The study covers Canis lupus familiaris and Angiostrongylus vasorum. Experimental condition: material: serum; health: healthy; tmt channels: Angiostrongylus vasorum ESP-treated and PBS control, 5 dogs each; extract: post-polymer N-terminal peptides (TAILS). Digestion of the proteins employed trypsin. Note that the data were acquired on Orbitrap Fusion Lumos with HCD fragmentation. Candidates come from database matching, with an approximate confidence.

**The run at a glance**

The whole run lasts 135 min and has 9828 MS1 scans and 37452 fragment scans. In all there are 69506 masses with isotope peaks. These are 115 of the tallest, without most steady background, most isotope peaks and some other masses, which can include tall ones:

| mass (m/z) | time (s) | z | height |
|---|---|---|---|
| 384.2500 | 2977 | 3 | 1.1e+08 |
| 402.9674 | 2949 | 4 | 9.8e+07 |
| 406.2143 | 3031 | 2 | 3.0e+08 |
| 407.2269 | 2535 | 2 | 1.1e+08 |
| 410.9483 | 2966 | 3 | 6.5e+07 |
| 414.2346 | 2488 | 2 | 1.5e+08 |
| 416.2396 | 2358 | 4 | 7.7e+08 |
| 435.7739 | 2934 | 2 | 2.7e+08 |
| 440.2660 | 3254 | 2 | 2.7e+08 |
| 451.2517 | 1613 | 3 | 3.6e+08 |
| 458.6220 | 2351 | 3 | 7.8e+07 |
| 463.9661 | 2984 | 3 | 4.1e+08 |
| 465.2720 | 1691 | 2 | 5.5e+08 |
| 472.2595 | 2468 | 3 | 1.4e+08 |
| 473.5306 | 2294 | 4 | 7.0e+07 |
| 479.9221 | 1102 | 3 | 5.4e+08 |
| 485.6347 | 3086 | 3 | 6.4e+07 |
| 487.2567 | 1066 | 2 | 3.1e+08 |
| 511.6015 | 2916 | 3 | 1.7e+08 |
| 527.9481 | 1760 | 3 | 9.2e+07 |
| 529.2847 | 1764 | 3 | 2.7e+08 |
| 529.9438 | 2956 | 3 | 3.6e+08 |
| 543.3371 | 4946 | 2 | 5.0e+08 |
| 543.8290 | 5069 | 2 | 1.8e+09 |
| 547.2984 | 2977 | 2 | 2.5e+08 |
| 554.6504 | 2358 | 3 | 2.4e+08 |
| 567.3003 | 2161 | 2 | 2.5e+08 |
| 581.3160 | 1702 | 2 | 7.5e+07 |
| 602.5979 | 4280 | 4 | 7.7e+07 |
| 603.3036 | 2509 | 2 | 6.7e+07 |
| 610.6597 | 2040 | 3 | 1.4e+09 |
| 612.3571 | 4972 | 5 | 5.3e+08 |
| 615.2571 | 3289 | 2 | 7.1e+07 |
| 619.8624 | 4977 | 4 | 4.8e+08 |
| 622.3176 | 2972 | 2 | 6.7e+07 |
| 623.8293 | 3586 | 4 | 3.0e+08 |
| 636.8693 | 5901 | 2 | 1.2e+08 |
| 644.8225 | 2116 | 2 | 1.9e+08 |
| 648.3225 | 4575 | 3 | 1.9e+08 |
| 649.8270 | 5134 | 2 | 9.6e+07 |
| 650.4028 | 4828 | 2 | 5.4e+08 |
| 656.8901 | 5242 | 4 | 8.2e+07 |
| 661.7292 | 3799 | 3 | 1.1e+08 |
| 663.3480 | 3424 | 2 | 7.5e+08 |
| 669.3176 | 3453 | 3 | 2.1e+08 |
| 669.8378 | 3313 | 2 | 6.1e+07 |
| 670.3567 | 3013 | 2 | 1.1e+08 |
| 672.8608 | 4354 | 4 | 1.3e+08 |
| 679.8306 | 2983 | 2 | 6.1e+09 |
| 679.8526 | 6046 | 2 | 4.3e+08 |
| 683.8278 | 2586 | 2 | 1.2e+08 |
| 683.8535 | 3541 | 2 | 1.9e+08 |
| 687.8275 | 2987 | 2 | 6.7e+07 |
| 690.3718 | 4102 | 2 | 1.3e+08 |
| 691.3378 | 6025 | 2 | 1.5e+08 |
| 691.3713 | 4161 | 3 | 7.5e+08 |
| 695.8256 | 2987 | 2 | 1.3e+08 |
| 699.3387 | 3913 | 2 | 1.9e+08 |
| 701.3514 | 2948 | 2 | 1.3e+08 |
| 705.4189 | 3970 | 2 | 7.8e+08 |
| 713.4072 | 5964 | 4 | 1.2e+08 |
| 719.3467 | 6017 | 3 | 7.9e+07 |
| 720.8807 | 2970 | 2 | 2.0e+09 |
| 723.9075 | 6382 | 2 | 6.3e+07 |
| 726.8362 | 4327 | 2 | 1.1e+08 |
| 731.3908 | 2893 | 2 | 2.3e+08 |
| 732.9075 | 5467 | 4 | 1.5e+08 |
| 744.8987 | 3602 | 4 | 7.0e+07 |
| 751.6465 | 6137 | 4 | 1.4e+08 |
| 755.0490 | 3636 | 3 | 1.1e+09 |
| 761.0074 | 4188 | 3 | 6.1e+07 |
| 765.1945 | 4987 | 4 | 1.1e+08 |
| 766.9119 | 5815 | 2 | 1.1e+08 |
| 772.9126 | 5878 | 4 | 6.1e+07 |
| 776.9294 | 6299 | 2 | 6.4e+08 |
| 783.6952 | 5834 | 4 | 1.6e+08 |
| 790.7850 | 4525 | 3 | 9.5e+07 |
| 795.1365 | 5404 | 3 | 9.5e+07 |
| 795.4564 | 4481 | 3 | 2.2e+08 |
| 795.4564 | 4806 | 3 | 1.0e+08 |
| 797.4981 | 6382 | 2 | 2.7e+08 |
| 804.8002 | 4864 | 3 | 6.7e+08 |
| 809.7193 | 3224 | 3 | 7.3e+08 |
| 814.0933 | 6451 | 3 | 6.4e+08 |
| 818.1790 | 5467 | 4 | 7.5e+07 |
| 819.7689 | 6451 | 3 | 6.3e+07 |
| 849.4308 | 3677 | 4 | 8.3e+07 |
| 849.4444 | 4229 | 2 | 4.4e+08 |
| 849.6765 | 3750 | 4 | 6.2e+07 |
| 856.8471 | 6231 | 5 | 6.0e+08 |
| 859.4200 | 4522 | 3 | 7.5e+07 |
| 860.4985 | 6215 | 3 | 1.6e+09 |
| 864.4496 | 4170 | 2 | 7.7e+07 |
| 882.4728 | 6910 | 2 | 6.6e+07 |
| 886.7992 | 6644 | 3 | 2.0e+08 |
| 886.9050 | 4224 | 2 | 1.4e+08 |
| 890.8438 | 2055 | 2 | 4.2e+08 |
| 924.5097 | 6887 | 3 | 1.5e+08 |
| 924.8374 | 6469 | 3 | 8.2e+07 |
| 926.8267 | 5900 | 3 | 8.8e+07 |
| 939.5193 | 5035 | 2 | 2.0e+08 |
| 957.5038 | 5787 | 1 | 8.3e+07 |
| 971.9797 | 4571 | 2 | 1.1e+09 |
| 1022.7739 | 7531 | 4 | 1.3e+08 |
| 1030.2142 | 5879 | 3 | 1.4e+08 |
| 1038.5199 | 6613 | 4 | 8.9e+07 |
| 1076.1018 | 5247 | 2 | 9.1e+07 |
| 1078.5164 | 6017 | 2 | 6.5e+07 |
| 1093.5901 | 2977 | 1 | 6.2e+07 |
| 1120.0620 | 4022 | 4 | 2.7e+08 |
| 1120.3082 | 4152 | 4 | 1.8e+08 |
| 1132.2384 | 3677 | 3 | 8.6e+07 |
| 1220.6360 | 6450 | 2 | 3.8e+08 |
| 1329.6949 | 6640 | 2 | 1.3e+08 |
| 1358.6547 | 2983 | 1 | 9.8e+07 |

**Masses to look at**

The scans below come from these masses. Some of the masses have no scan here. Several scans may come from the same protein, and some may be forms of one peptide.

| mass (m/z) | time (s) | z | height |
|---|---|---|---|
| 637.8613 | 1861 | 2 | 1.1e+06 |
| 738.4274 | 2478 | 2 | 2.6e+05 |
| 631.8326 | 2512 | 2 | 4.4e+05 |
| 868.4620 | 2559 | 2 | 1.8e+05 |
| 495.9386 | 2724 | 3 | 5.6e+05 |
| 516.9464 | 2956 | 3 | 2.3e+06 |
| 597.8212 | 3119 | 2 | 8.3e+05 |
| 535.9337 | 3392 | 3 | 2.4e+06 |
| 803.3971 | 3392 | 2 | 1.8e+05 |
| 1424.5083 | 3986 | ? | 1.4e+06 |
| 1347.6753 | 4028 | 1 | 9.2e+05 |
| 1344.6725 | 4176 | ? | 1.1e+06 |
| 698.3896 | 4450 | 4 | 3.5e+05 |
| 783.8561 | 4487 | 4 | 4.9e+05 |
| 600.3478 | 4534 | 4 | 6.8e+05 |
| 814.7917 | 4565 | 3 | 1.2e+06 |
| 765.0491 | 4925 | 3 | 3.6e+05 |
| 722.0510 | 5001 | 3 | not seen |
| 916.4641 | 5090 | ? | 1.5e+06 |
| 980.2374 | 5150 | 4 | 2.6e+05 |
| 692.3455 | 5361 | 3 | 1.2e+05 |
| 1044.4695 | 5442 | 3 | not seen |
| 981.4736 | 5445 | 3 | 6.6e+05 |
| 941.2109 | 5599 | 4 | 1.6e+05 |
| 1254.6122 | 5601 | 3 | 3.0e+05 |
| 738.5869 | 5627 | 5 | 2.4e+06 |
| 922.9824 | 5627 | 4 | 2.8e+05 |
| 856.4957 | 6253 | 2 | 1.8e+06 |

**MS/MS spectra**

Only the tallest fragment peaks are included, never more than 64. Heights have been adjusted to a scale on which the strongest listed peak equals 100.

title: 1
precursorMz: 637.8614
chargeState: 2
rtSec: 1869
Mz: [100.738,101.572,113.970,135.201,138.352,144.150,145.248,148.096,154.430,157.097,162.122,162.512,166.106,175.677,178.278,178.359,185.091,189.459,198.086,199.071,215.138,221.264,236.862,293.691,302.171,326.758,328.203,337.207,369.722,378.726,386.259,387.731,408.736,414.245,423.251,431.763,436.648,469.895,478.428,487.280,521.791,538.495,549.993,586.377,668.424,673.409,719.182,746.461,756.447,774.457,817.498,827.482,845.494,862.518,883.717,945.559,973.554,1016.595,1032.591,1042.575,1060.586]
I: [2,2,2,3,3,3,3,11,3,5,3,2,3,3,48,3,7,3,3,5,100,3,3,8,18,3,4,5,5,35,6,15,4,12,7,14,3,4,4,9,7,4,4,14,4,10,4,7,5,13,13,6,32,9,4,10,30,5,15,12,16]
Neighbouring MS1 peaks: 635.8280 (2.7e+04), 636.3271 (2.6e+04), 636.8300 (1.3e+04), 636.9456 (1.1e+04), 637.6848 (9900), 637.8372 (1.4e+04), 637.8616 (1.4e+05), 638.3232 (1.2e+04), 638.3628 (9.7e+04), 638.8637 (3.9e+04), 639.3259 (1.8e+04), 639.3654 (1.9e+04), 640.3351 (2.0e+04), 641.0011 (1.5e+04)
What it could be:
1. AK(+229.16)ESTVQSPV (0.30)
2. something unlisted (0.70)
Labelled peaks: 215.138: y2, 302.171: y3, 845.494: b6, 423.251: b6(2+), 973.554: b7, 487.280: b7(2+), 1060.586: b8, 827.482: b6-H2O, 414.245: b6-H2O(2+), 1042.575: b8-H2O, 521.791: b8-H2O(2+), 817.498: a6, 945.559: a7, 1032.591: a8, 157.097: internal SP-CO, 185.091: internal SP

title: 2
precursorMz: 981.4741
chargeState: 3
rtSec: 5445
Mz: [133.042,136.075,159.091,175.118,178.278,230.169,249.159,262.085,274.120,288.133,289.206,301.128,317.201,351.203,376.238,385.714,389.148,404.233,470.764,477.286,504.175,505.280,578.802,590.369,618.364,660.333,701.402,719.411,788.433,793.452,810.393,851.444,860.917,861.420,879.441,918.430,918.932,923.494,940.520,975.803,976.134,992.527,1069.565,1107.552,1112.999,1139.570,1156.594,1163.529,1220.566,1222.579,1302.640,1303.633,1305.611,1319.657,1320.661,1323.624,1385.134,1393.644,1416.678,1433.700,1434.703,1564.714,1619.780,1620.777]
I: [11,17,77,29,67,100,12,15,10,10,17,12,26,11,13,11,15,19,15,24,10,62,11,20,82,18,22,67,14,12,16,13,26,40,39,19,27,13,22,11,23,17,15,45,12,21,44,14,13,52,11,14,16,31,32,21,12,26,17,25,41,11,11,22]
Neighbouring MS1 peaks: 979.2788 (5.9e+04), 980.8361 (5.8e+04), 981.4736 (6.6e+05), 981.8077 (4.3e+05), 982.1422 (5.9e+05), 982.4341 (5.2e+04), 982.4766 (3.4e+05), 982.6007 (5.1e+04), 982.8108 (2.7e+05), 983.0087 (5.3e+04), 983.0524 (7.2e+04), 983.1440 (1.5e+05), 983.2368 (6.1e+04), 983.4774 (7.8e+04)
What it could be:
1. (+229.16)-SSTLTC(+57.02)LDDTWNYSEFC(+57.02)TK(+229.16)R (0.99)
Labelled peaks: 175.118: y1, 793.452: y4, 940.520: y5, 470.764: y5(2+), 1069.565: y6, 1156.594: y7, 578.802: y7(2+), 1319.657: y8, 660.333: y8(2+), 1433.700: y9, 1619.780: y10, 810.393: y10(2+), 860.917: y11(2+), 918.430: y12(2+), 317.201: b1, 404.233: b2, 505.280: b3, 618.364: b4, 719.411: b5, 879.441: b6, 992.527: b7, 1107.552: b8, 1222.579: b9, 1323.624: b10, 923.494: y5-NH3, 1139.570: y7-NH3, 1302.640: y8-NH3, 1416.678: y9-NH3, 701.402: b5-H2O, 1305.611: b10-H2O, 289.206: a1, 376.238: a2, 477.286: a3, 590.369: a4, 851.444: a6, 975.803: precursor-NH3(3+), 262.085: internal TC(+57.02), 274.120: internal C(+57.02)L, 288.133: internal TW, 301.128: internal WN, 389.148: internal C(+57.02)LD, 504.175: internal C(+57.02)LDD, 133.042: C(cam) immonium, 136.075: Y immonium, 159.091: W immonium, 230.169: whole tag, 861.420: y11(2+) M+1, 918.932: y12(2+) M+1, 976.134: precursor-NH3(3+) M+1, 1303.633: y8-NH3 M+1, 1320.661: y8 M+1, 1434.703: y9 M+1

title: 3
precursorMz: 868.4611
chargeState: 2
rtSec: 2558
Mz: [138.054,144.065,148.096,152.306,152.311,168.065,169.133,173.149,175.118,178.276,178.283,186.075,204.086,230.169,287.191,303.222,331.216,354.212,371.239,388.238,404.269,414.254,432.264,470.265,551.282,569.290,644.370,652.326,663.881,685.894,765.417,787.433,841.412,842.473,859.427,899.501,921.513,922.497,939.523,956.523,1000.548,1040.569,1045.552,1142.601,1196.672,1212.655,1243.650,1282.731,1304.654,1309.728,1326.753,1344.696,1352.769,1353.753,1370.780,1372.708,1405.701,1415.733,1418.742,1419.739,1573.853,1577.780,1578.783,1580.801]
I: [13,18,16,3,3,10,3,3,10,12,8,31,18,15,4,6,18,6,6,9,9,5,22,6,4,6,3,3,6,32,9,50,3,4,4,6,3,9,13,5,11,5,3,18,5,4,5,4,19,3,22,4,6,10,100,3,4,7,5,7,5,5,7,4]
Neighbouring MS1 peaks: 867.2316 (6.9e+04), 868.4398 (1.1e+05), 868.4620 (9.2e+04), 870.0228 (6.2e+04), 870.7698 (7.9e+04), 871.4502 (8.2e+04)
What it could be:
1. (+229.16)-TTPPTTATPVR and O-linked sugar of composition HexNAc1Hex1 (+365.132 Da), position not fixed by the fragments (0.90)
Labelled peaks: 175.118: y1, 371.239: y3, 644.370: y6, 842.473: y8, 939.523: y9, 470.265: y9(2+), 1040.569: y10, 331.216: b1, 432.264: b2, 899.501: b7, 1000.548: b8, 1196.672: b10, 354.212: y3-NH3, 921.513: y9-H2O, 922.497: y9-NH3, 414.254: b2-H2O, 303.222: a1, 404.269: a2, 138.054: HexNAc fragment, 144.065: HexNAc fragment, 168.065: HexNAc-2H2O, 186.075: HexNAc-H2O, 204.086: HexNAc, 685.894: Y0(2+), 787.433: Y1(2+), 1370.780: Y0, 1573.853: Y1, 569.290: internal PPTTAT, 230.169: whole tag

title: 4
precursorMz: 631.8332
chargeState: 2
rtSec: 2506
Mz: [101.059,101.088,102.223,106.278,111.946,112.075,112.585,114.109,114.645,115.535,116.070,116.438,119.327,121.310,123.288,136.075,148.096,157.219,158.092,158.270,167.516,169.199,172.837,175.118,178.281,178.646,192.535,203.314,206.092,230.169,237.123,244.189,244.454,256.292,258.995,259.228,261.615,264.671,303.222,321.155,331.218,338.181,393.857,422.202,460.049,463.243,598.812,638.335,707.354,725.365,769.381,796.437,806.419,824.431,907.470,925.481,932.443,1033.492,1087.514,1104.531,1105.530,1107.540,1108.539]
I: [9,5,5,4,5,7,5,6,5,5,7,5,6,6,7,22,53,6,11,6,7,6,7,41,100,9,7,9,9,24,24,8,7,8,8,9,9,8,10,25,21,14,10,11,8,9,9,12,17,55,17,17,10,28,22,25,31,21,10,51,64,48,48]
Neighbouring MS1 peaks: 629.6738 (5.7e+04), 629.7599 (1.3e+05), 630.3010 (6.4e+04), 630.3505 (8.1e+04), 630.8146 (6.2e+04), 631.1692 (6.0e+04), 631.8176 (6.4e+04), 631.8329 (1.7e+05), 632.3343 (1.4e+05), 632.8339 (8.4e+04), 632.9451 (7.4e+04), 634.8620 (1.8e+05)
What it could be:
1. (+229.16)-TYGSSVTYR (0.99)
Labelled peaks: 175.118: y1, 338.181: y2, 769.381: y7, 932.443: y8, 331.218: b1, 638.335: b4, 725.365: b5, 824.431: b6, 925.481: b7, 158.092: y1-NH3, 321.155: y2-NH3, 422.202: y3-NH3, 707.354: b5-H2O, 806.419: b6-H2O, 907.470: b7-H2O, 303.222: a1, 796.437: a6, 136.075: Y immonium, 230.169: whole tag

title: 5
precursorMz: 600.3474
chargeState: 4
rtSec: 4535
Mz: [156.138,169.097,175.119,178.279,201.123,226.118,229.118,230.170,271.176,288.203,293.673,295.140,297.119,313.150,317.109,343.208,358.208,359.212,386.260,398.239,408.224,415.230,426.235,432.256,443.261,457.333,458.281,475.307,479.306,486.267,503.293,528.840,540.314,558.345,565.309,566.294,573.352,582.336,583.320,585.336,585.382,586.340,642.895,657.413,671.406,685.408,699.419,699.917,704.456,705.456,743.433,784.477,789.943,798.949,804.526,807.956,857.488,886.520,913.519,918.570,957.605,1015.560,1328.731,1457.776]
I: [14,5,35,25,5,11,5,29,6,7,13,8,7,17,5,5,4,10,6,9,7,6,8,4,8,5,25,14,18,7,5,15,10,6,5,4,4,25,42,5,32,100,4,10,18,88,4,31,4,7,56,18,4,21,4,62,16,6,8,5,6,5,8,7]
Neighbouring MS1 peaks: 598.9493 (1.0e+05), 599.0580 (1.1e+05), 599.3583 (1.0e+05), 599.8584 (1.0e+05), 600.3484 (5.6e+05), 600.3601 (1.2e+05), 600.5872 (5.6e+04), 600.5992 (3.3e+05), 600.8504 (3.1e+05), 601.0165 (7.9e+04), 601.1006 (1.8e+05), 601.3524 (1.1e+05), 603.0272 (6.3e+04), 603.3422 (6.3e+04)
What it could be:
1. (+229.16)-EVQVVESGGDLVK(+229.16)PAGSLR (0.75)
2. something unlisted (0.25)
Labelled peaks: 175.119: y1, 288.203: y2, 432.256: y4, 503.293: y5, 957.605: y7, 479.306: y7(2+), 528.840: y8(2+), 585.382: y9(2+), 642.895: y10(2+), 671.406: y11(2+), 699.917: y12(2+), 743.433: y13(2+), 807.956: y14(2+), 857.488: y15(2+), 359.212: b1, 458.281: b2, 586.340: b3, 685.408: b4, 784.477: b5, 913.519: b6, 271.176: y2-NH3, 358.208: y3-NH3, 415.230: y4-NH3, 486.267: y5-NH3, 582.336: y6-H2O, 583.320: y6-NH3, 798.949: y14-H2O(2+), 558.345: a3, 657.413: a4, 169.097: internal PA, 201.123: internal SL, 226.118: internal PAG, 229.118: internal VE, 313.150: internal PAGS, 317.109: internal SGGD, 426.235: internal PAGSL, 457.333: internal VK(+229.16), 230.170: whole tag

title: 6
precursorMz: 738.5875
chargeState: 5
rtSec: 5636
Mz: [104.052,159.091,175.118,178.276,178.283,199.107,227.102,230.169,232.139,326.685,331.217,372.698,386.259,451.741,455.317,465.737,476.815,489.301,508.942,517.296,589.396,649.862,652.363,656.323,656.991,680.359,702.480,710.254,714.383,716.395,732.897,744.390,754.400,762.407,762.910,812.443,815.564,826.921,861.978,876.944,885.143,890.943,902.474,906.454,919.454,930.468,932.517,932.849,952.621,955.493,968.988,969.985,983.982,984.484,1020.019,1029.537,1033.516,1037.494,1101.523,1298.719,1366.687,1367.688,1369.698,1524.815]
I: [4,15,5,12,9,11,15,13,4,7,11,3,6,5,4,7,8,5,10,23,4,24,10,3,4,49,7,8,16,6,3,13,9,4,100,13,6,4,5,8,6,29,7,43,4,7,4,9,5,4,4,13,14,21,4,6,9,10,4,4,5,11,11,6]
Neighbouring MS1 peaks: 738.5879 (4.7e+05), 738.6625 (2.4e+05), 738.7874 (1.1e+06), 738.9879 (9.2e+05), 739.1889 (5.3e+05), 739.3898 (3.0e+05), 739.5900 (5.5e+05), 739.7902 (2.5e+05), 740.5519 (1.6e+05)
What it could be:
1. (+229.16)-TWYPEMPK(+229.16)C(+57.02)EWVVPEGC(+57.02)EHILK(+229.16)GR (0.99)
Labelled peaks: 175.118: y1, 232.139: y2, 589.396: y3, 702.480: y4, 815.564: y5, 952.621: y6, 476.815: y6(2+), 1298.719: y9, 649.862: y9(2+), 714.383: y10(2+), 1524.815: y11, 762.910: y11(2+), 508.942: y11(3+), 812.443: y12(2+), 861.978: y13(2+), 331.217: b1, 517.296: b2, 680.359: b3, 906.454: b5, 1037.494: b6, 890.943: b10(2+), 983.982: b11(2+), 1033.516: b12(2+), 754.400: y11-NH3(2+), 489.301: a2, 652.363: a3, 199.107: internal PE-CO, 227.102: internal PE, 455.317: internal PK(+229.16), 710.254: internal PEGC(+57.02)EH, 744.390: internal PK(+229.16)C(+57.02)E, 930.468: internal PK(+229.16)C(+57.02)EW, 1029.537: internal PK(+229.16)C(+57.02)EWV, 104.052: M immonium, 159.091: W immonium, 230.169: whole tag, 984.484: b11(2+) M+1

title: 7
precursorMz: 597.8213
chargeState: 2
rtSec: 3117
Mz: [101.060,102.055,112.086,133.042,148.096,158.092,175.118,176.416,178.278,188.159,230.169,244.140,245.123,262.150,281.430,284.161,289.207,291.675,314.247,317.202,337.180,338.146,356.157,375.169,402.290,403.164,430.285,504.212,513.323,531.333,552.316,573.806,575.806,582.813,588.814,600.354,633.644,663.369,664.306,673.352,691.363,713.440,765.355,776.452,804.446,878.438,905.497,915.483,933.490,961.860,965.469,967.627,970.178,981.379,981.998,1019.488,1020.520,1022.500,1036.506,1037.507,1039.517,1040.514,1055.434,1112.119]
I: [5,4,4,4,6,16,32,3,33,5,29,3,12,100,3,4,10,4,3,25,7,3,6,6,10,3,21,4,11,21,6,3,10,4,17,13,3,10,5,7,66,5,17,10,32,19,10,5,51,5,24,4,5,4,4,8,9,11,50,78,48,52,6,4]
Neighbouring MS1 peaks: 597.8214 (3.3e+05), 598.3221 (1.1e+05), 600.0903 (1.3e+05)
What it could be:
1. (+229.16)-SITC(+57.02)LESR (0.99)
Labelled peaks: 175.118: y1, 262.150: y2, 664.306: y5, 765.355: y6, 878.438: y7, 317.202: b1, 430.285: b2, 531.333: b3, 691.363: b4, 804.446: b5, 933.490: b6, 1020.520: b7, 158.092: y1-NH3, 244.140: y2-H2O, 245.123: y2-NH3, 513.323: b3-H2O, 673.352: b4-H2O, 915.483: b6-H2O, 289.207: a1, 402.290: a2, 663.369: a4, 776.452: a5, 905.497: a6, 588.814: precursor-H2O(2+), 375.169: internal ITC(+57.02), 403.164: internal C(+57.02)LE, 504.212: internal TC(+57.02)LE, 102.055: E immonium, 112.086: R-NH3 immonium, 133.042: C(cam) immonium, 230.169: whole tag

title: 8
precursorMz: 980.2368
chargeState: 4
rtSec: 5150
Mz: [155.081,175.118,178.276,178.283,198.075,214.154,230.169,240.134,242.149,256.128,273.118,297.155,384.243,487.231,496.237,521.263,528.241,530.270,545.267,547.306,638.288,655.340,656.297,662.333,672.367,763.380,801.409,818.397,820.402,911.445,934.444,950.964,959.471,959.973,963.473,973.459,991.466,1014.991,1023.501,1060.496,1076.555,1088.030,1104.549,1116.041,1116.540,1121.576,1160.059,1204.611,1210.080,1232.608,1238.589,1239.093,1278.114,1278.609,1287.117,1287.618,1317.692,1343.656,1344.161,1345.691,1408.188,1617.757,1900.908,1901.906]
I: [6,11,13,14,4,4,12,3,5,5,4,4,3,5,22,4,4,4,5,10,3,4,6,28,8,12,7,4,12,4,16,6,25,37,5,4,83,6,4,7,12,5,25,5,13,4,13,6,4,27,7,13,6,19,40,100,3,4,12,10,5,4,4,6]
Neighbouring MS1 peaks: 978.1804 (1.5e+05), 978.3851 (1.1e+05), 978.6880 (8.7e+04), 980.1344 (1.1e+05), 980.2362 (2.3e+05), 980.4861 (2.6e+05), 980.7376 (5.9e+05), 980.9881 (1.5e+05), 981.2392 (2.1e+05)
What it could be:
1. (+229.16)-PGYDTGNGIQLPGTSGQQPSVGQQMIFEEHGFRR (0.99)
Labelled peaks: 175.118: y1, 672.367: y5, 801.409: y6, 959.471: y16(2+), 1023.501: y17(2+), 1116.041: y19(2+), 1210.080: y21(2+), 1238.589: y22(2+), 1287.117: y23(2+), 1343.656: y24(2+), 384.243: b2, 547.306: b3, 662.333: b4, 763.380: b5, 820.402: b6, 934.444: b7, 991.466: b8, 1104.549: b9, 1232.608: b10, 1345.691: b11, 655.340: y5-NH3, 1060.496: y8-NH3, 1617.757: y13-NH3, 1900.908: y16-NH3, 950.964: y16-NH3(2+), 1014.991: y17-NH3(2+), 1278.114: y23-H2O(2+), 1278.609: y23-NH3(2+), 973.459: b8-H2O, 963.473: a8, 1076.555: a9, 1204.611: a10, 1317.692: a11, 155.081: internal PG, 214.154: internal IQ-CO, 242.149: internal IQ, 256.128: internal PGT, 273.118: internal TGN, 528.241: internal PGTSGQ, 230.169: whole tag, 959.973: y16(2+) M+1, 1116.540: y19(2+) M+1, 1239.093: y22(2+) M+1, 1287.618: y23(2+) M+1, 1901.906: y16-NH3 M+1

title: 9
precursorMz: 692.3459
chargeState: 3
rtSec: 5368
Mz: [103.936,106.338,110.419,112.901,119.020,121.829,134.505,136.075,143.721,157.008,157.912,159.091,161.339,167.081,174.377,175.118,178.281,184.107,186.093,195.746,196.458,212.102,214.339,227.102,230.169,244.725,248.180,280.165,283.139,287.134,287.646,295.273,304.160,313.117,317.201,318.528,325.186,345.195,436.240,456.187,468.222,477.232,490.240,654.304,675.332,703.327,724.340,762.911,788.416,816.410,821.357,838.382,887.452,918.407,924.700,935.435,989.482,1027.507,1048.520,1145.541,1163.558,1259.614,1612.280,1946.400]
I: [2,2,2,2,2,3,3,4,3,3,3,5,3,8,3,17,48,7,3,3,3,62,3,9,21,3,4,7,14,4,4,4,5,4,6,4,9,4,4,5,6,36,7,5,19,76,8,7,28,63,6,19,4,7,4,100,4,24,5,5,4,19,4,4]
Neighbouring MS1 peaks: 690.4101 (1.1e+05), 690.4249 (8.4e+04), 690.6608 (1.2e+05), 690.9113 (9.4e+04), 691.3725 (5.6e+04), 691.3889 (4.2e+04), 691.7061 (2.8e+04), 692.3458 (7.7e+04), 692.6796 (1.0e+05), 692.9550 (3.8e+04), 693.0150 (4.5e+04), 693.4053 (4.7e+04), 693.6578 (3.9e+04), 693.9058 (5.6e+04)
What it could be:
1. (+229.16)-SC(+57.02)PELPNIPNAYWER (0.99)
Labelled peaks: 175.118: y1, 304.160: y2, 490.240: y3, 724.340: y5, 838.382: y6, 935.435: y7, 468.222: y7(2+), 1048.520: y8, 1259.614: y10, 317.201: b1, 477.232: b2, 703.327: b4, 816.410: b5, 1027.507: b7, 287.134: y2-NH3, 821.357: y6-NH3, 918.407: y7-NH3, 1145.541: y9-NH3, 675.332: a4, 788.416: a5, 184.107: internal PN-CO, 212.102: internal PN, 227.102: internal PE, 283.139: internal PNA, 325.186: internal LPN, 136.075: Y immonium, 159.091: W immonium, 230.169: whole tag

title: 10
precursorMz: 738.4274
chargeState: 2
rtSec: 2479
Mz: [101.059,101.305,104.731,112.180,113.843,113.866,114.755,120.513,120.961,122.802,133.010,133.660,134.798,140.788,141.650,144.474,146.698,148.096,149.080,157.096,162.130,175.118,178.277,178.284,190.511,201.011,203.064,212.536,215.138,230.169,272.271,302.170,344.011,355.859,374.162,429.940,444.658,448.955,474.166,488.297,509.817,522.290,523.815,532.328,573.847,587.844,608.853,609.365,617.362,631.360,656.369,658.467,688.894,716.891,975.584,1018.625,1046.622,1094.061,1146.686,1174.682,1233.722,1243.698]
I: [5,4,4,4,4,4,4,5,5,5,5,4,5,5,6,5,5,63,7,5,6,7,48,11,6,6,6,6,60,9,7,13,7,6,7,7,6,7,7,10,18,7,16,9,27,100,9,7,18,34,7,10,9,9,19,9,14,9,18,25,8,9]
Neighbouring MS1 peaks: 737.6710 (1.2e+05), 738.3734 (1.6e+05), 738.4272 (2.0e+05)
What it could be:
1. (+229.16)-AK(+229.16)ESTAQSPV (0.60)
2. something unlisted (0.40)
Labelled peaks: 215.138: y2, 302.170: y3, 658.467: b2, 975.584: b5, 488.297: b5(2+), 1046.622: b6, 523.815: b6(2+), 1174.682: b7, 587.844: b7(2+), 631.360: b8(2+), 1243.698: b8-H2O, 1018.625: a6, 1146.686: a7, 230.169: whole tag

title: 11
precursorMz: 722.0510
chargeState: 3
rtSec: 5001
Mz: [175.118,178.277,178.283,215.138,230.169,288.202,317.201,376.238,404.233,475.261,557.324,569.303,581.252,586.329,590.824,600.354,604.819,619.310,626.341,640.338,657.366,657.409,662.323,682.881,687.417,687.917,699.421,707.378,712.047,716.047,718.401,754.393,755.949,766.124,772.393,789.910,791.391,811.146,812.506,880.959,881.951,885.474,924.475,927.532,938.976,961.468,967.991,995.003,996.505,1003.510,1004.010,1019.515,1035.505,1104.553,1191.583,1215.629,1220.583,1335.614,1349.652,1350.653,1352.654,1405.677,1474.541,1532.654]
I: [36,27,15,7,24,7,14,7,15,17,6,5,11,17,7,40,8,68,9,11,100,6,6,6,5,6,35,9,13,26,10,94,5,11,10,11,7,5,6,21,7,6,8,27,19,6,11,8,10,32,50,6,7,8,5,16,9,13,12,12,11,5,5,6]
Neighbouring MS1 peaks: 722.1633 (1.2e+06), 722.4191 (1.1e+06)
What it could be:
1. (+229.16)-SSPVVIDASTAIDAPSNLR with a sodium ion in place of a proton (+21.982 Da) (unlocalised) (0.90)
Labelled peaks: 175.118: y1, 288.202: y2, 586.329: y5, 657.366: y6, 772.393: y7, 885.474: y8, 1215.629: y12, 880.959: y17(2+), 924.475: y18(2+), 317.201: b1, 404.233: b2, 600.354: b4, 699.421: b5, 812.506: b6, 569.303: y5-NH3, 640.338: y6-NH3, 1335.614: y13-NH3, 376.238: a2, 716.047: precursor-H2O(3+), 230.169: whole tag

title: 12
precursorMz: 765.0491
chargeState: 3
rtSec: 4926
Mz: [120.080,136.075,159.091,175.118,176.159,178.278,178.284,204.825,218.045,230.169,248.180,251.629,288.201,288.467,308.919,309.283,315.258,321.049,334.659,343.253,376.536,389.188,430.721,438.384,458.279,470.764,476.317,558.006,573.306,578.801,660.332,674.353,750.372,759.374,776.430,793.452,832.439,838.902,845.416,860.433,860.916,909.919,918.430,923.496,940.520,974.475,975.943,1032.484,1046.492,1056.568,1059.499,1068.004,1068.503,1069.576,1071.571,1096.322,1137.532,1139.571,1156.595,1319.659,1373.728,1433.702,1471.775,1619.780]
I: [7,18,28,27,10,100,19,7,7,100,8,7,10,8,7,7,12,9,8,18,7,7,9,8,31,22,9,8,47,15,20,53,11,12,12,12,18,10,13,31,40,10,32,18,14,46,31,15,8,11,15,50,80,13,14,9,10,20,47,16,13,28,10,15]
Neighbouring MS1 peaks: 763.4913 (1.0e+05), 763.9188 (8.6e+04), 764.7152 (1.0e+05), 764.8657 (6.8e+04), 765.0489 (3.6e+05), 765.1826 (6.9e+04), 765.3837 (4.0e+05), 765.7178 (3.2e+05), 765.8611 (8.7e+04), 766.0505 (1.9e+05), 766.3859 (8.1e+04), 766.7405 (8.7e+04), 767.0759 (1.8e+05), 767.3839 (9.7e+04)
Compared with scan 2, this peptide measures about 649.28 Da lighter. Recurring here: scan 2's y7, y7(2+), y8, y8(2+), y9, y10, y11(2+) and y12(2+). Shifted by that mass: that scan's b7 to 343.253 (b1 here), b8 to 458.279 (b2 here), b9 to 573.306 (b3 here), b10 to 674.353 (b4 here).
What it could be:
1. (+229.16)-LDDTWNYSEFC(+57.02)TK(+229.16)R (0.99)
Labelled peaks: 175.118: y1, 793.452: y4, 940.520: y5, 470.764: y5(2+), 1156.595: y7, 578.801: y7(2+), 1319.659: y8, 660.332: y8(2+), 1433.702: y9, 1619.780: y10, 860.916: y11(2+), 918.430: y12(2+), 975.943: y13(2+), 343.253: b1, 458.279: b2, 573.306: b3, 674.353: b4, 860.433: b5, 974.475: b6, 1137.532: b7, 776.430: y4-NH3, 923.496: y5-NH3, 1139.571: y7-NH3, 909.919: y12-NH3(2+), 315.258: a1, 832.439: a5, 759.374: precursor-NH3(3+), 120.080: F immonium, 136.075: Y immonium, 159.091: W immonium, 230.169: whole tag

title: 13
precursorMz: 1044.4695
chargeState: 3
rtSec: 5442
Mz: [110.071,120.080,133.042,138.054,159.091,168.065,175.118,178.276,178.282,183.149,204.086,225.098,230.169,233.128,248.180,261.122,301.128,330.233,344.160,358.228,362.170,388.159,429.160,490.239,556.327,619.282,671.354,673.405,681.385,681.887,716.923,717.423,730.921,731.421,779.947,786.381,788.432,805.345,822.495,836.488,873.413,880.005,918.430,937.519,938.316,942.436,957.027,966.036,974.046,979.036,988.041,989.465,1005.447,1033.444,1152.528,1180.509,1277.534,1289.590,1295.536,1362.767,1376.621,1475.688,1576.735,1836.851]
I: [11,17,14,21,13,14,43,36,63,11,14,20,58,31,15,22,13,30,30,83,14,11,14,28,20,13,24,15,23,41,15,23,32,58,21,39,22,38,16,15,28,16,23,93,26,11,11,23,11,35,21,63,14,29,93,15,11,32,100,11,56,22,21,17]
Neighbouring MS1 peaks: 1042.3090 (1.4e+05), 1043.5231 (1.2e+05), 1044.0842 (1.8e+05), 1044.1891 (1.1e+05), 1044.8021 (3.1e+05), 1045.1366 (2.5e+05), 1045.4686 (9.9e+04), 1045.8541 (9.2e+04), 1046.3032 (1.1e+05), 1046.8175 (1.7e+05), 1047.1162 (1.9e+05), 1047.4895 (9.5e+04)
What it could be:
1. (+229.16)-QPTDDSC(+57.02)FDPYTVSHYAIGEEWER (0.99)
Labelled peaks: 175.118: y1, 490.239: y3, 619.282: y4, 805.345: y6, 918.430: y7, 989.465: y8, 1152.528: y9, 1289.590: y10, 1376.621: y11, 1475.688: y12, 1576.735: y13, 1836.851: y15, 358.228: b1, 556.327: b3, 671.354: b4, 786.381: b5, 873.413: b6, 1033.444: b7, 1180.509: b8, 1295.536: b9, 1277.534: b9-H2O, 330.233: a1, 1005.447: a7, 225.098: internal SH, 233.128: internal PY-CO, 261.122: internal PY, 301.128: internal HY, 344.160: internal PYT-H2O, 362.170: internal PYT, 388.159: internal SHY, 429.160: internal PTDD, 110.071: H immonium, 120.080: F immonium, 133.042: C(cam) immonium, 159.091: W immonium, 230.169: whole tag

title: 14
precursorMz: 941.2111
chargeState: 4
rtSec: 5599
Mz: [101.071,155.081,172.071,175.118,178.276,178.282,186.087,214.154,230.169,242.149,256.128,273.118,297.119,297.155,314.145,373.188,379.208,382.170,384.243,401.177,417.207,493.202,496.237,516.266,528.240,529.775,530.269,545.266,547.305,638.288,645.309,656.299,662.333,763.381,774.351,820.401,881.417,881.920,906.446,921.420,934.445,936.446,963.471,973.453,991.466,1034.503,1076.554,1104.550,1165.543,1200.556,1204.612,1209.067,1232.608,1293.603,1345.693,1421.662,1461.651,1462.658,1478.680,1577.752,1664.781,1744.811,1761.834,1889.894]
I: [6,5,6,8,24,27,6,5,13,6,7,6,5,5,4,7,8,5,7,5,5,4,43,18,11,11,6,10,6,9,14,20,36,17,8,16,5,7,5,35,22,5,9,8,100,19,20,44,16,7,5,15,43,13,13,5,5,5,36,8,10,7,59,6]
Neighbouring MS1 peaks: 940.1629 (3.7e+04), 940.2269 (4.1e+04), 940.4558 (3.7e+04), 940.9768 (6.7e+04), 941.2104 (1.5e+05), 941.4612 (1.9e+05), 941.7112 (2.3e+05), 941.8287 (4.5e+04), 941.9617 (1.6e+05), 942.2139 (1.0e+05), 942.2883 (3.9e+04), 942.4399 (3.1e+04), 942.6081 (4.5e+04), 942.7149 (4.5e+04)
Against scan 8, the neutral mass is about 156.10 Da lighter. Recurring here: scan 8's b5, b6, b7, b8, b9, b10, b11 and y1. Shifted by that mass, divided by the ion's charge: scan 8's y5 to 516.266 (y4 here), y6 to 645.309 (y5 here), y16(2+) to 881.417 (y15(2+) here), y23(2+) to 1209.067 (y22(2+) here).
What it could be:
1. (+229.16)-PGYDTGNGIQLPGTSGQQPSVGQQMIFEEHGFR (0.99)
Labelled peaks: 175.118: y1, 379.208: y3, 516.266: y4, 645.309: y5, 774.351: y6, 921.420: y7, 1034.503: y8, 1165.543: y9, 1293.603: y10, 1421.662: y11, 1478.680: y12, 1577.752: y13, 1664.781: y14, 1761.834: y15, 881.417: y15(2+), 1889.894: y16, 1209.067: y22(2+), 384.243: b2, 547.305: b3, 662.333: b4, 763.381: b5, 820.401: b6, 934.445: b7, 991.466: b8, 1104.550: b9, 1232.608: b10, 1345.693: b11, 1461.651: y12-NH3, 1744.811: y15-NH3, 936.446: y16-H2O(2+), 1200.556: y22-NH3(2+), 973.453: b8-H2O, 906.446: a7, 963.471: a8, 1076.554: a9, 1204.612: a10, 155.081: internal PG, 172.071: internal GN, 186.087: internal GQ, 214.154: internal IQ-CO, 242.149: internal IQ, 256.128: internal PGT, 273.118: internal TGN, 314.145: internal GQQ, 373.188: internal QMI, 401.177: internal SGQQ, 528.240: internal PGTSGQ, 101.071: Q immonium, 230.169: whole tag, 881.920: y15(2+) M+1, 1462.658: y12-NH3 M+1

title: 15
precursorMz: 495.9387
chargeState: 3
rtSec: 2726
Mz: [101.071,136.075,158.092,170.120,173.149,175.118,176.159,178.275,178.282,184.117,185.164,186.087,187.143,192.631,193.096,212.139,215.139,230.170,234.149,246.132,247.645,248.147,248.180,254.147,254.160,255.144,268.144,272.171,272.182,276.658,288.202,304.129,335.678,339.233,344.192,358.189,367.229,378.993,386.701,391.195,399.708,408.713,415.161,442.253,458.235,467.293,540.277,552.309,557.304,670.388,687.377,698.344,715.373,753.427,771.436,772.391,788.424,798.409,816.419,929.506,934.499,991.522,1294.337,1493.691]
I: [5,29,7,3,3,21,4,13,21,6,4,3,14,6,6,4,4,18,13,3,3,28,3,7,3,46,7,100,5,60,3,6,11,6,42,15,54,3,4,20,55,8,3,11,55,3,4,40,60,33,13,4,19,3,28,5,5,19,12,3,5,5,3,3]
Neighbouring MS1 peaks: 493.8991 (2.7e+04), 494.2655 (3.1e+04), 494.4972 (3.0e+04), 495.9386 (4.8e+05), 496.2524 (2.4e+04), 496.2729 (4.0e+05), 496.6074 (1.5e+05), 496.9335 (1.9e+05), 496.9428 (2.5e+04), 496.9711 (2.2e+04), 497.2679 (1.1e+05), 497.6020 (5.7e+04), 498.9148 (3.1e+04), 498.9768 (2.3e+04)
What it could be:
1. (+229.16)-HQGYTLVGEPR (0.99)
Labelled peaks: 175.118: y1, 272.171: y2, 458.235: y4, 557.304: y5, 670.388: y6, 771.436: y7, 934.499: y8, 991.522: y9, 367.229: b1, 184.117: b1(2+), 248.147: b2(2+), 552.309: b3, 276.658: b3(2+), 715.373: b4, 358.189: b4(2+), 816.419: b5, 408.713: b5(2+), 929.506: b6, 158.092: y1-NH3, 254.160: y2-H2O, 255.144: y2-NH3, 540.277: y5-NH3, 753.427: y7-H2O, 268.144: b3-NH3(2+), 698.344: b4-NH3, 798.409: b5-H2O, 399.708: b5-H2O(2+), 339.233: a1, 467.293: a2, 687.377: a4, 788.424: a5, 186.087: internal QG, 187.143: internal TL-CO, 215.139: internal TL, 101.071: Q immonium, 136.075: Y immonium, 230.170: whole tag

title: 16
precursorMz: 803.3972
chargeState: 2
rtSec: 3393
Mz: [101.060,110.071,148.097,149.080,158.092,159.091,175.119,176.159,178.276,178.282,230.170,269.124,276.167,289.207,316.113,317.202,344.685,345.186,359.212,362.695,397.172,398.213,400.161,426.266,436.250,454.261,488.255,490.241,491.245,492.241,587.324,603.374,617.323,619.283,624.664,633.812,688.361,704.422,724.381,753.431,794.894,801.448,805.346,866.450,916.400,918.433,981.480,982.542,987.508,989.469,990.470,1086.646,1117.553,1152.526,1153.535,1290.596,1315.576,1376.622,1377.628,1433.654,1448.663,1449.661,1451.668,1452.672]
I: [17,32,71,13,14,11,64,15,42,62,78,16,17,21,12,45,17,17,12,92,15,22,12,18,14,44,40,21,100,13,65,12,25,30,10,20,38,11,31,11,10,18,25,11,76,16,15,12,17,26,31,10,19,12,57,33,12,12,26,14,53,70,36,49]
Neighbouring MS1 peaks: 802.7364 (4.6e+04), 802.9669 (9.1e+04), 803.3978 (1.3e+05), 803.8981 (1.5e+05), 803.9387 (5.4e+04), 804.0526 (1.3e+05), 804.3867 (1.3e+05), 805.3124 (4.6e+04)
Against scan 13, this peptide measures about 1525.61 Da lighter. The peaks in common include that scan's y1, y3, y4, y6, y7, y8 and y9.
What it could be:
1. (+229.16)-SHYAIGEEWER (0.99)
Labelled peaks: 175.119: y1, 490.241: y3, 619.283: y4, 805.346: y6, 918.433: y7, 989.469: y8, 1152.526: y9, 317.202: b1, 454.261: b2, 617.323: b3, 688.361: b4, 801.448: b5, 987.508: b7, 158.092: y1-NH3, 436.250: b2-H2O, 289.207: a1, 426.266: a2, 316.113: internal GEE, 110.071: H immonium, 159.091: W immonium, 230.170: whole tag, 990.470: y8 M+1

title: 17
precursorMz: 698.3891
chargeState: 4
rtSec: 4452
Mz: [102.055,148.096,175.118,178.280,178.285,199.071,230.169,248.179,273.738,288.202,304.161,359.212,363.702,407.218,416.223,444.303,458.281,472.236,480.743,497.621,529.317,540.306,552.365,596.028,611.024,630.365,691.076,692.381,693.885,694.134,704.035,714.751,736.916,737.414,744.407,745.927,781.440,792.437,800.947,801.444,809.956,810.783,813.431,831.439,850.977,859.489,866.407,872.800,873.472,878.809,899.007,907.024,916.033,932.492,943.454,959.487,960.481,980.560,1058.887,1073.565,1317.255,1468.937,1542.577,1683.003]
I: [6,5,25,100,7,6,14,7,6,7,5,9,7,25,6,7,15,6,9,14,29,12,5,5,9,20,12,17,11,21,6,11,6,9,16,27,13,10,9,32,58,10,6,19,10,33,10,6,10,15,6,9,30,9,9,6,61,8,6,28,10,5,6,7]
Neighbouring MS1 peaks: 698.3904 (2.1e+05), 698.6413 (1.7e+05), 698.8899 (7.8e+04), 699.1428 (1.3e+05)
What it could be:
1. (+229.16)-EVATNSELVQSGK(+229.16)SEISELRR (0.99)
Labelled peaks: 175.118: y1, 444.303: y3, 745.927: y11(2+), 497.621: y11(3+), 809.956: y12(2+), 540.306: y12(3+), 859.489: y13(2+), 916.033: y14(2+), 611.024: y14(3+), 980.560: y15(2+), 359.212: b1, 458.281: b2, 529.317: b3, 630.365: b4, 744.407: b5, 831.439: b6, 960.481: b7, 1073.565: b8, 736.916: y11-H2O(2+), 737.414: y11-NH3(2+), 800.947: y12-H2O(2+), 801.444: y12-NH3(2+), 850.977: y13-NH3(2+), 907.024: y14-H2O(2+), 813.431: b6-H2O, 943.454: b7-NH3, 932.492: a7, 693.885: precursor-H2O(4+), 694.134: precursor-NH3(4+), 102.055: E immonium, 230.169: whole tag

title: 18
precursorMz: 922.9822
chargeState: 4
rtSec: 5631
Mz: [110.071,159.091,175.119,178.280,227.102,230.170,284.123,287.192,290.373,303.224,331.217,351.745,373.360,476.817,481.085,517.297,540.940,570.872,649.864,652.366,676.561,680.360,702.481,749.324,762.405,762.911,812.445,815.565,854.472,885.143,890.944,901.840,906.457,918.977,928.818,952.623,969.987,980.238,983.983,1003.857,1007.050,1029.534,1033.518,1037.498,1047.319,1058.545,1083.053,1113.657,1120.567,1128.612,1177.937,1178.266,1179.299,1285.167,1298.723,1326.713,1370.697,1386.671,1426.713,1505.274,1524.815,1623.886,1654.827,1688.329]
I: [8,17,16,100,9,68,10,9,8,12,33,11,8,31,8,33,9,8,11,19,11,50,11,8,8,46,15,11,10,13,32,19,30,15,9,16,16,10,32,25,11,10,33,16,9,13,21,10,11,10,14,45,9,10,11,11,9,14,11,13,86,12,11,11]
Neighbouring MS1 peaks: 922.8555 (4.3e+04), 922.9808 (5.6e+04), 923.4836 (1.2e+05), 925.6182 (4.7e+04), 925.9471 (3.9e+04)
Same neutral mass as scan 6, in a different charge state and at about the same time. Shared peaks include that scan's y5, y6, y6(2+), y9, y9(2+), y11, y11(2+) and y12(2+).
What it could be:
1. (+229.16)-TWYPEMPK(+229.16)C(+57.02)EWVVPEGC(+57.02)EHILK(+229.16)GR (0.99)
Labelled peaks: 175.119: y1, 702.481: y4, 351.745: y4(2+), 815.565: y5, 952.623: y6, 476.817: y6(2+), 1298.723: y9, 649.864: y9(2+), 1524.815: y11, 762.911: y11(2+), 1623.886: y12, 812.445: y12(2+), 1326.713: y18(2+), 1505.274: y21(2+), 1003.857: y21(3+), 331.217: b1, 517.297: b2, 680.360: b3, 906.457: b5, 1037.498: b6, 890.944: b10(2+), 983.983: b11(2+), 1033.518: b12(2+), 1083.053: b13(2+), 303.224: a1, 652.366: a3, 227.102: internal PE, 284.123: internal PEG, 1029.534: internal PK(+229.16)C(+57.02)EWV, 110.071: H immonium, 159.091: W immonium, 230.170: whole tag

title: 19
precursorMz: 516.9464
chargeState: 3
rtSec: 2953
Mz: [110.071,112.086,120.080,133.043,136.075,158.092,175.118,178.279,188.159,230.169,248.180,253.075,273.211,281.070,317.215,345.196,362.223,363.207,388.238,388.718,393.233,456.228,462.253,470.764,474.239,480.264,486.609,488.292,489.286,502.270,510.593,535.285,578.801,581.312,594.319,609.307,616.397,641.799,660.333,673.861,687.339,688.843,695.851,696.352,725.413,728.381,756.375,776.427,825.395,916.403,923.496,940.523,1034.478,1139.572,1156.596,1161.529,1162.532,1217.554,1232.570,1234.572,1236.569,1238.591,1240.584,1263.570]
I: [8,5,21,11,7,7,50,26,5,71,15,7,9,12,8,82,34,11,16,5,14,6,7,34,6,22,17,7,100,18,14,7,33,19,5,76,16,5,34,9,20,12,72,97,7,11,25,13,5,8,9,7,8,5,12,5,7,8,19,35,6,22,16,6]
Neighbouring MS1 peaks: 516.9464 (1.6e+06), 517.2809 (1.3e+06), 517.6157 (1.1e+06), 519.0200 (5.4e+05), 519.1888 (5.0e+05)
Compared with scan 12, this peptide measures about 744.31 Da lighter. Shared peaks include that scan's y1, y5, y5(2+), y7 and y7(2+). Moved by the same mass: scan 12's b7 to 393.233 (b1 here).
What it could be:
1. (+229.16)-YSEFC(+57.02)TK(+229.16)R (0.99)
Labelled peaks: 175.118: y1, 317.215: y3(2+), 940.523: y5, 470.764: y5(2+), 535.285: y6(2+), 1156.596: y7, 578.801: y7(2+), 393.233: b1, 480.264: b2, 609.307: b3, 756.375: b4, 916.403: b5, 158.092: y1-NH3, 616.397: y3-NH3, 776.427: y4-NH3, 388.718: y4-NH3(2+), 923.496: y5-NH3, 1139.572: y7-NH3, 462.253: b2-H2O, 581.312: a3, 728.381: a4, 112.086: R-NH3 immonium, 120.080: F immonium, 133.043: C(cam) immonium, 136.075: Y immonium, 230.169: whole tag

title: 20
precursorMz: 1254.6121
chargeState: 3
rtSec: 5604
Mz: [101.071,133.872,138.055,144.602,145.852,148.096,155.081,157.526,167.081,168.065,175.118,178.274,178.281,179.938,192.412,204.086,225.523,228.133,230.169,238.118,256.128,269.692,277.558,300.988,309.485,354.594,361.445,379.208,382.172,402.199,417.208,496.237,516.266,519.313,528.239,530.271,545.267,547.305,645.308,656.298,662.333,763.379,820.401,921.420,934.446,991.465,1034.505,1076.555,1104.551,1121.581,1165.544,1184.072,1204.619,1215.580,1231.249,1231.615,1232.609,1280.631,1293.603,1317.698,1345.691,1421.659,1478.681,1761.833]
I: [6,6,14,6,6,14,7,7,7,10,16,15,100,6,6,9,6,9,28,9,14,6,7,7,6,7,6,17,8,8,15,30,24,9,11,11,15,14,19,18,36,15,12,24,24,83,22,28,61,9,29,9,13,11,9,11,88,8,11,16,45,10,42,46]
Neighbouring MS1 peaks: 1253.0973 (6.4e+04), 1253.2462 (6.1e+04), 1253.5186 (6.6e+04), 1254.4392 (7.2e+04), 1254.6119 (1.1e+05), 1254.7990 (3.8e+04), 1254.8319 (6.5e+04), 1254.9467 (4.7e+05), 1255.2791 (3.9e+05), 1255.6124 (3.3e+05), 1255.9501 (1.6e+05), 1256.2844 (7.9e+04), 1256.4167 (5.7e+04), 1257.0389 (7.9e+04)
The same neutral mass as scan 14, at another charge and at about the same time. Shared peaks include scan 14's y5, y7, y8, y9, y10, y11, y12 and y15.
What it could be:
1. (+229.16)-PGYDTGNGIQLPGTSGQQPSVGQQMIFEEHGFR (0.99)
Labelled peaks: 175.118: y1, 379.208: y3, 516.266: y4, 645.308: y5, 921.420: y7, 1034.505: y8, 1165.544: y9, 1293.603: y10, 1421.659: y11, 1478.681: y12, 1761.833: y15, 547.305: b3, 662.333: b4, 763.379: b5, 820.401: b6, 934.446: b7, 991.465: b8, 1104.551: b9, 1232.609: b10, 1345.691: b11, 1215.580: b10-NH3, 519.313: a3, 1076.555: a9, 1204.619: a10, 1317.698: a11, 155.081: internal PG, 238.118: internal PGT-H2O, 256.128: internal PGT, 528.239: internal PGTSGQ, 101.071: Q immonium, 230.169: whole tag

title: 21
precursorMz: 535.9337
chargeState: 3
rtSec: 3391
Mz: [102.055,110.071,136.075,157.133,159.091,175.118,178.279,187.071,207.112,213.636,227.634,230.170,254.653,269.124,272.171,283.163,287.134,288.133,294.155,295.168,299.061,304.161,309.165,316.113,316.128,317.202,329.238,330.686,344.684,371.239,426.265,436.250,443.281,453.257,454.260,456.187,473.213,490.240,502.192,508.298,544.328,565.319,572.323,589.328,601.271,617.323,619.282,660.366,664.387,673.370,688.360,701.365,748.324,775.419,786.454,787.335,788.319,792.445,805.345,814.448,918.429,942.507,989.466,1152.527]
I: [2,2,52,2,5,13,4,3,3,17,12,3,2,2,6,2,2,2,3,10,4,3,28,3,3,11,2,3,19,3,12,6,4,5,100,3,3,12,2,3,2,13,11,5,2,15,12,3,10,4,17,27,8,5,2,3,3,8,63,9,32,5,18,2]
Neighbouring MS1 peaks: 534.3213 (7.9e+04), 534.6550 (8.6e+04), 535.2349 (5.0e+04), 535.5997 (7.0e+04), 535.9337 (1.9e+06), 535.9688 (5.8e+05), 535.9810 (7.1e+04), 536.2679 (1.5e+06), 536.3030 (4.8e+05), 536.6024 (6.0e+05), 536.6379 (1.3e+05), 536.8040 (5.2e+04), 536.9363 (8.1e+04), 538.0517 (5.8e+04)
Same neutral mass as scan 16, at another charge and at about the same time. The peaks in common include that scan's b4, y1, y3, y4, y6, y7, y8 and y9.
What it could be:
1. (+229.16)-SHYAIGEEWER (0.99)
Labelled peaks: 175.118: y1, 304.161: y2, 490.240: y3, 619.282: y4, 748.324: y5, 805.345: y6, 918.429: y7, 989.466: y8, 1152.527: y9, 317.202: b1, 454.260: b2, 227.634: b2(2+), 617.323: b3, 309.165: b3(2+), 688.360: b4, 344.684: b4(2+), 287.134: y2-NH3, 473.213: y3-NH3, 601.271: y4-H2O, 787.335: y6-H2O, 788.319: y6-NH3, 436.250: b2-H2O, 426.265: a2, 589.328: a3, 660.366: a4, 187.071: internal GE, 288.133: internal EW-CO, 316.113: internal GEE, 316.128: internal EW, 502.192: internal GEEW, 102.055: E immonium, 110.071: H immonium, 136.075: Y immonium, 159.091: W immonium, 230.170: whole tag

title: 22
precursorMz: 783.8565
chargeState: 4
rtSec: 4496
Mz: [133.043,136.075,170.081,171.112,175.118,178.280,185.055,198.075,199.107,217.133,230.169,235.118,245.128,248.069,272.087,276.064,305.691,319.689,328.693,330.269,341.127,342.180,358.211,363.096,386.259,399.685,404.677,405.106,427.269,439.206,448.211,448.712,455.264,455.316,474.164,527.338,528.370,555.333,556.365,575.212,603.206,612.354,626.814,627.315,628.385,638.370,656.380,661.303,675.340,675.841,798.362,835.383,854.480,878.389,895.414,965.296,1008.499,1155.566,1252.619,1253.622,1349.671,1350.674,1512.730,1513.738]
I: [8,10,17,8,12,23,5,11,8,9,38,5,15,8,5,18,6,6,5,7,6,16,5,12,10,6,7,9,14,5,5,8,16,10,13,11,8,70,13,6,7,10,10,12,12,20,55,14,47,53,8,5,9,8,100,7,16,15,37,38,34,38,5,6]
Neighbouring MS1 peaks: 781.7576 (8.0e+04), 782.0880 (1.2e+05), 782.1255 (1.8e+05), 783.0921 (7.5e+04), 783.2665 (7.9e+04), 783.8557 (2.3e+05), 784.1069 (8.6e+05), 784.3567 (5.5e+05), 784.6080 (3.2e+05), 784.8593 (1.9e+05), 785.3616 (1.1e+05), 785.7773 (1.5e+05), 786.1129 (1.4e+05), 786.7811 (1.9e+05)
What it could be:
1. (+229.16)-PK(+100.02)TPTC(+57.02)DESC(+57.02)DYPPFLPHGYHER (0.90)
Labelled peaks: 175.118: y1, 661.303: y5, 798.362: y6, 399.685: y6(2+), 895.414: y7, 448.211: y7(2+), 1008.499: y8, 1155.566: y9, 1252.619: y10, 626.814: y10(2+), 1349.671: y11, 675.340: y11(2+), 1512.730: y12, 555.333: b2, 656.380: b3, 328.693: b3(2+), 854.480: b5, 878.389: y7-NH3, 439.206: y7-H2O(2+), 638.370: b3-H2O, 319.689: b3-H2O(2+), 527.338: a2, 628.385: a3, 171.112: internal TP-CO, 199.107: internal TP, 217.133: internal PF-CO, 235.118: internal PH, 245.128: internal PF, 248.069: internal SC(+57.02), 276.064: internal C(+57.02)D, 342.180: internal PPF, 358.211: internal PFL, 363.096: internal SC(+57.02)D, 405.106: internal C(+57.02)DE, 455.264: internal PPFL, 474.164: internal PTC(+57.02)D, 603.206: internal PTC(+57.02)DE, 133.043: C(cam) immonium, 136.075: Y immonium, 230.169: whole tag, 627.315: y10(2+) M+1, 675.841: y11(2+) M+1, 1253.622: y10 M+1, 1350.674: y11 M+1, 1513.738: y12 M+1

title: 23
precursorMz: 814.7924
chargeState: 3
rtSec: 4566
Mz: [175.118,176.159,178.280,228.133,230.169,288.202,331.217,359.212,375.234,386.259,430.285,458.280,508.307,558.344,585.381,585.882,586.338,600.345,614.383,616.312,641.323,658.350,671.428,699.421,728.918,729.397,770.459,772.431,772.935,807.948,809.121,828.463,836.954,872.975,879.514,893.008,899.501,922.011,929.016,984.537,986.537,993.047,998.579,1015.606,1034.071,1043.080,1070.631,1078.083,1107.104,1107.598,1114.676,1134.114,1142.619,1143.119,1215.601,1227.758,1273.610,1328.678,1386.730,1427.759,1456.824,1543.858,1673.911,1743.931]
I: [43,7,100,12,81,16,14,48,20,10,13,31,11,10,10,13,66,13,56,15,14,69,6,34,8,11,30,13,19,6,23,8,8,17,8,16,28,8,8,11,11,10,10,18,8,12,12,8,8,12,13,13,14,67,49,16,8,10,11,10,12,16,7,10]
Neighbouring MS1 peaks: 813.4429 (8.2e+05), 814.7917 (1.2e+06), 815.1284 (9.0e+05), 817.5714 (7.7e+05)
What it could be:
1. (+229.16)-EVQLAESGEDLVK(+229.16)PGGSLR (0.75)
2. something unlisted (0.25)
Labelled peaks: 175.118: y1, 288.202: y2, 375.234: y3, 1456.824: y12, 728.918: y12(2+), 1543.858: y13, 772.431: y13(2+), 836.954: y14(2+), 1743.931: y15, 993.047: y17(2+), 359.212: b1, 458.280: b2, 586.338: b3, 699.421: b4, 770.459: b5, 899.501: b6, 986.537: b7, 929.016: b13(2+), 1078.083: b17(2+), 984.537: y17-NH3(2+), 1034.071: y18-NH3(2+), 331.217: a1, 430.285: a2, 558.344: a3, 671.428: a4, 230.169: whole tag, 772.935: y13(2+) M+1

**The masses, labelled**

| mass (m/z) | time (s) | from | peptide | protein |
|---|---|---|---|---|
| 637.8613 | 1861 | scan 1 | AK(+229.16)ESTVQSPV (only a guess) | Complement component 4 binding protein alpha (A0A8C0YYV5), if the peptide is right |
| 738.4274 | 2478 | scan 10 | (+229.16)-AK(+229.16)ESTAQSPV (uncertain) | a variant or close relative of Complement component 4 binding protein alpha (A0A8C0YYV5), if the peptide is right |
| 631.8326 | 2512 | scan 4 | (+229.16)-TYGSSVTYR | Complement component 4 binding protein alpha (A0A8C0YYV5) |
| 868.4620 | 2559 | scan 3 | (+229.16)-TTPPTTATPVR + O-linked sugar of composition HexNAc1Hex1 (+365.132 Da) (site open) | FN1 (or a close relative) |
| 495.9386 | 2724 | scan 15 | (+229.16)-HQGYTLVGEPR | Complement component 4 binding protein alpha (A0A8C0YYV5) |
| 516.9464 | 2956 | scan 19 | (+229.16)-YSEFC(+57.02)TK(+229.16)R | Complement component 4 binding protein alpha (A0A8C0YYV5) |
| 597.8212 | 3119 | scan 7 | (+229.16)-SITC(+57.02)LESR | Complement component 4 binding protein alpha (A0A8C0YYV5) |
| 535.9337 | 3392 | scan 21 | (+229.16)-SHYAIGEEWER | FN1 (or a close relative) |
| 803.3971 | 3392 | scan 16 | (+229.16)-SHYAIGEEWER | FN1 (or a close relative) |
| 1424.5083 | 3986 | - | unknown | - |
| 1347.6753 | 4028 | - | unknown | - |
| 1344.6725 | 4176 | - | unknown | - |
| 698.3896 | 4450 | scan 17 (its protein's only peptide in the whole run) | (+229.16)-EVATNSELVQSGK(+229.16)SEISELRR | KRT15 (or a close relative) (rests on one peptide) |
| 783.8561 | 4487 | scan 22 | (+229.16)-PK(+100.02)TPTC(+57.02)DESC(+57.02)DYPPFLPHGYHER | Complement component 4 binding protein alpha (A0A8C0YYV5) |
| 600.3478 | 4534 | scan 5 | (+229.16)-EVQVVESGGDLVK(+229.16)PAGSLR (uncertain) | - |
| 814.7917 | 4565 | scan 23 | (+229.16)-EVQLAESGEDLVK(+229.16)PGGSLR (uncertain) | - |
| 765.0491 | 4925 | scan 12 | (+229.16)-LDDTWNYSEFC(+57.02)TK(+229.16)R | Complement component 4 binding protein alpha (A0A8C0YYV5) |
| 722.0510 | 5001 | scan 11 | (+229.16)-SSPVVIDASTAIDAPSNLR plus a sodium ion in place of a proton (+21.982 Da), site not determined | FN1 (or a close relative) |
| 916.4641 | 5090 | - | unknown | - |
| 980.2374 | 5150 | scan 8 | (+229.16)-PGYDTGNGIQLPGTSGQQPSVGQQMIFEEHGFRR | FN1 (or a close relative) |
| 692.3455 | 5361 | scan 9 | (+229.16)-SC(+57.02)PELPNIPNAYWER | Complement component 4 binding protein alpha (A0A8C0YYV5) |
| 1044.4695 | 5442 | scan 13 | (+229.16)-QPTDDSC(+57.02)FDPYTVSHYAIGEEWER | FN1 (or a close relative) |
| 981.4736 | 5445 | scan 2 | (+229.16)-SSTLTC(+57.02)LDDTWNYSEFC(+57.02)TK(+229.16)R | Complement component 4 binding protein alpha (A0A8C0YYV5) |
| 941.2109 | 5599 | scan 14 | (+229.16)-PGYDTGNGIQLPGTSGQQPSVGQQMIFEEHGFR | FN1 (or a close relative) |
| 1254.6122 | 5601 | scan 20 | (+229.16)-PGYDTGNGIQLPGTSGQQPSVGQQMIFEEHGFR | FN1 (or a close relative) |
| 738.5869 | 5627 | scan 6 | (+229.16)-TWYPEMPK(+229.16)C(+57.02)EWVVPEGC(+57.02)EHILK(+229.16)GR | Complement component 4 binding protein alpha (A0A8C0YYV5) |
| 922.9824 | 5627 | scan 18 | (+229.16)-TWYPEMPK(+229.16)C(+57.02)EWVVPEGC(+57.02)EHILK(+229.16)GR | Complement component 4 binding protein alpha (A0A8C0YYV5) |
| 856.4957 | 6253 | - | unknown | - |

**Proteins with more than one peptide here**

- Scans 2, 4, 6, 7, 9, 12, 15, 18, 19 and 22: 9 peptides of Complement component 4 binding protein alpha (LOC100855476, A0A8C0YYV5, Canis lupus). These scans cover residues 98-117, 201-209, 305-319, 425-447, 464-474 and 531-562 of its 606 residues. Scans 1 and 10 may belong here too.
- Scans 3, 8, 11, 13, 14, 16, 20 and 21: 6 peptides of Isoform 1 of Fibronectin (FN1, Q28275-1, Canis lupus). These scans cover residues 1841-1859, 1975-2019 and 2149-2172 of its 2334 residues. Each could also come from a close relative.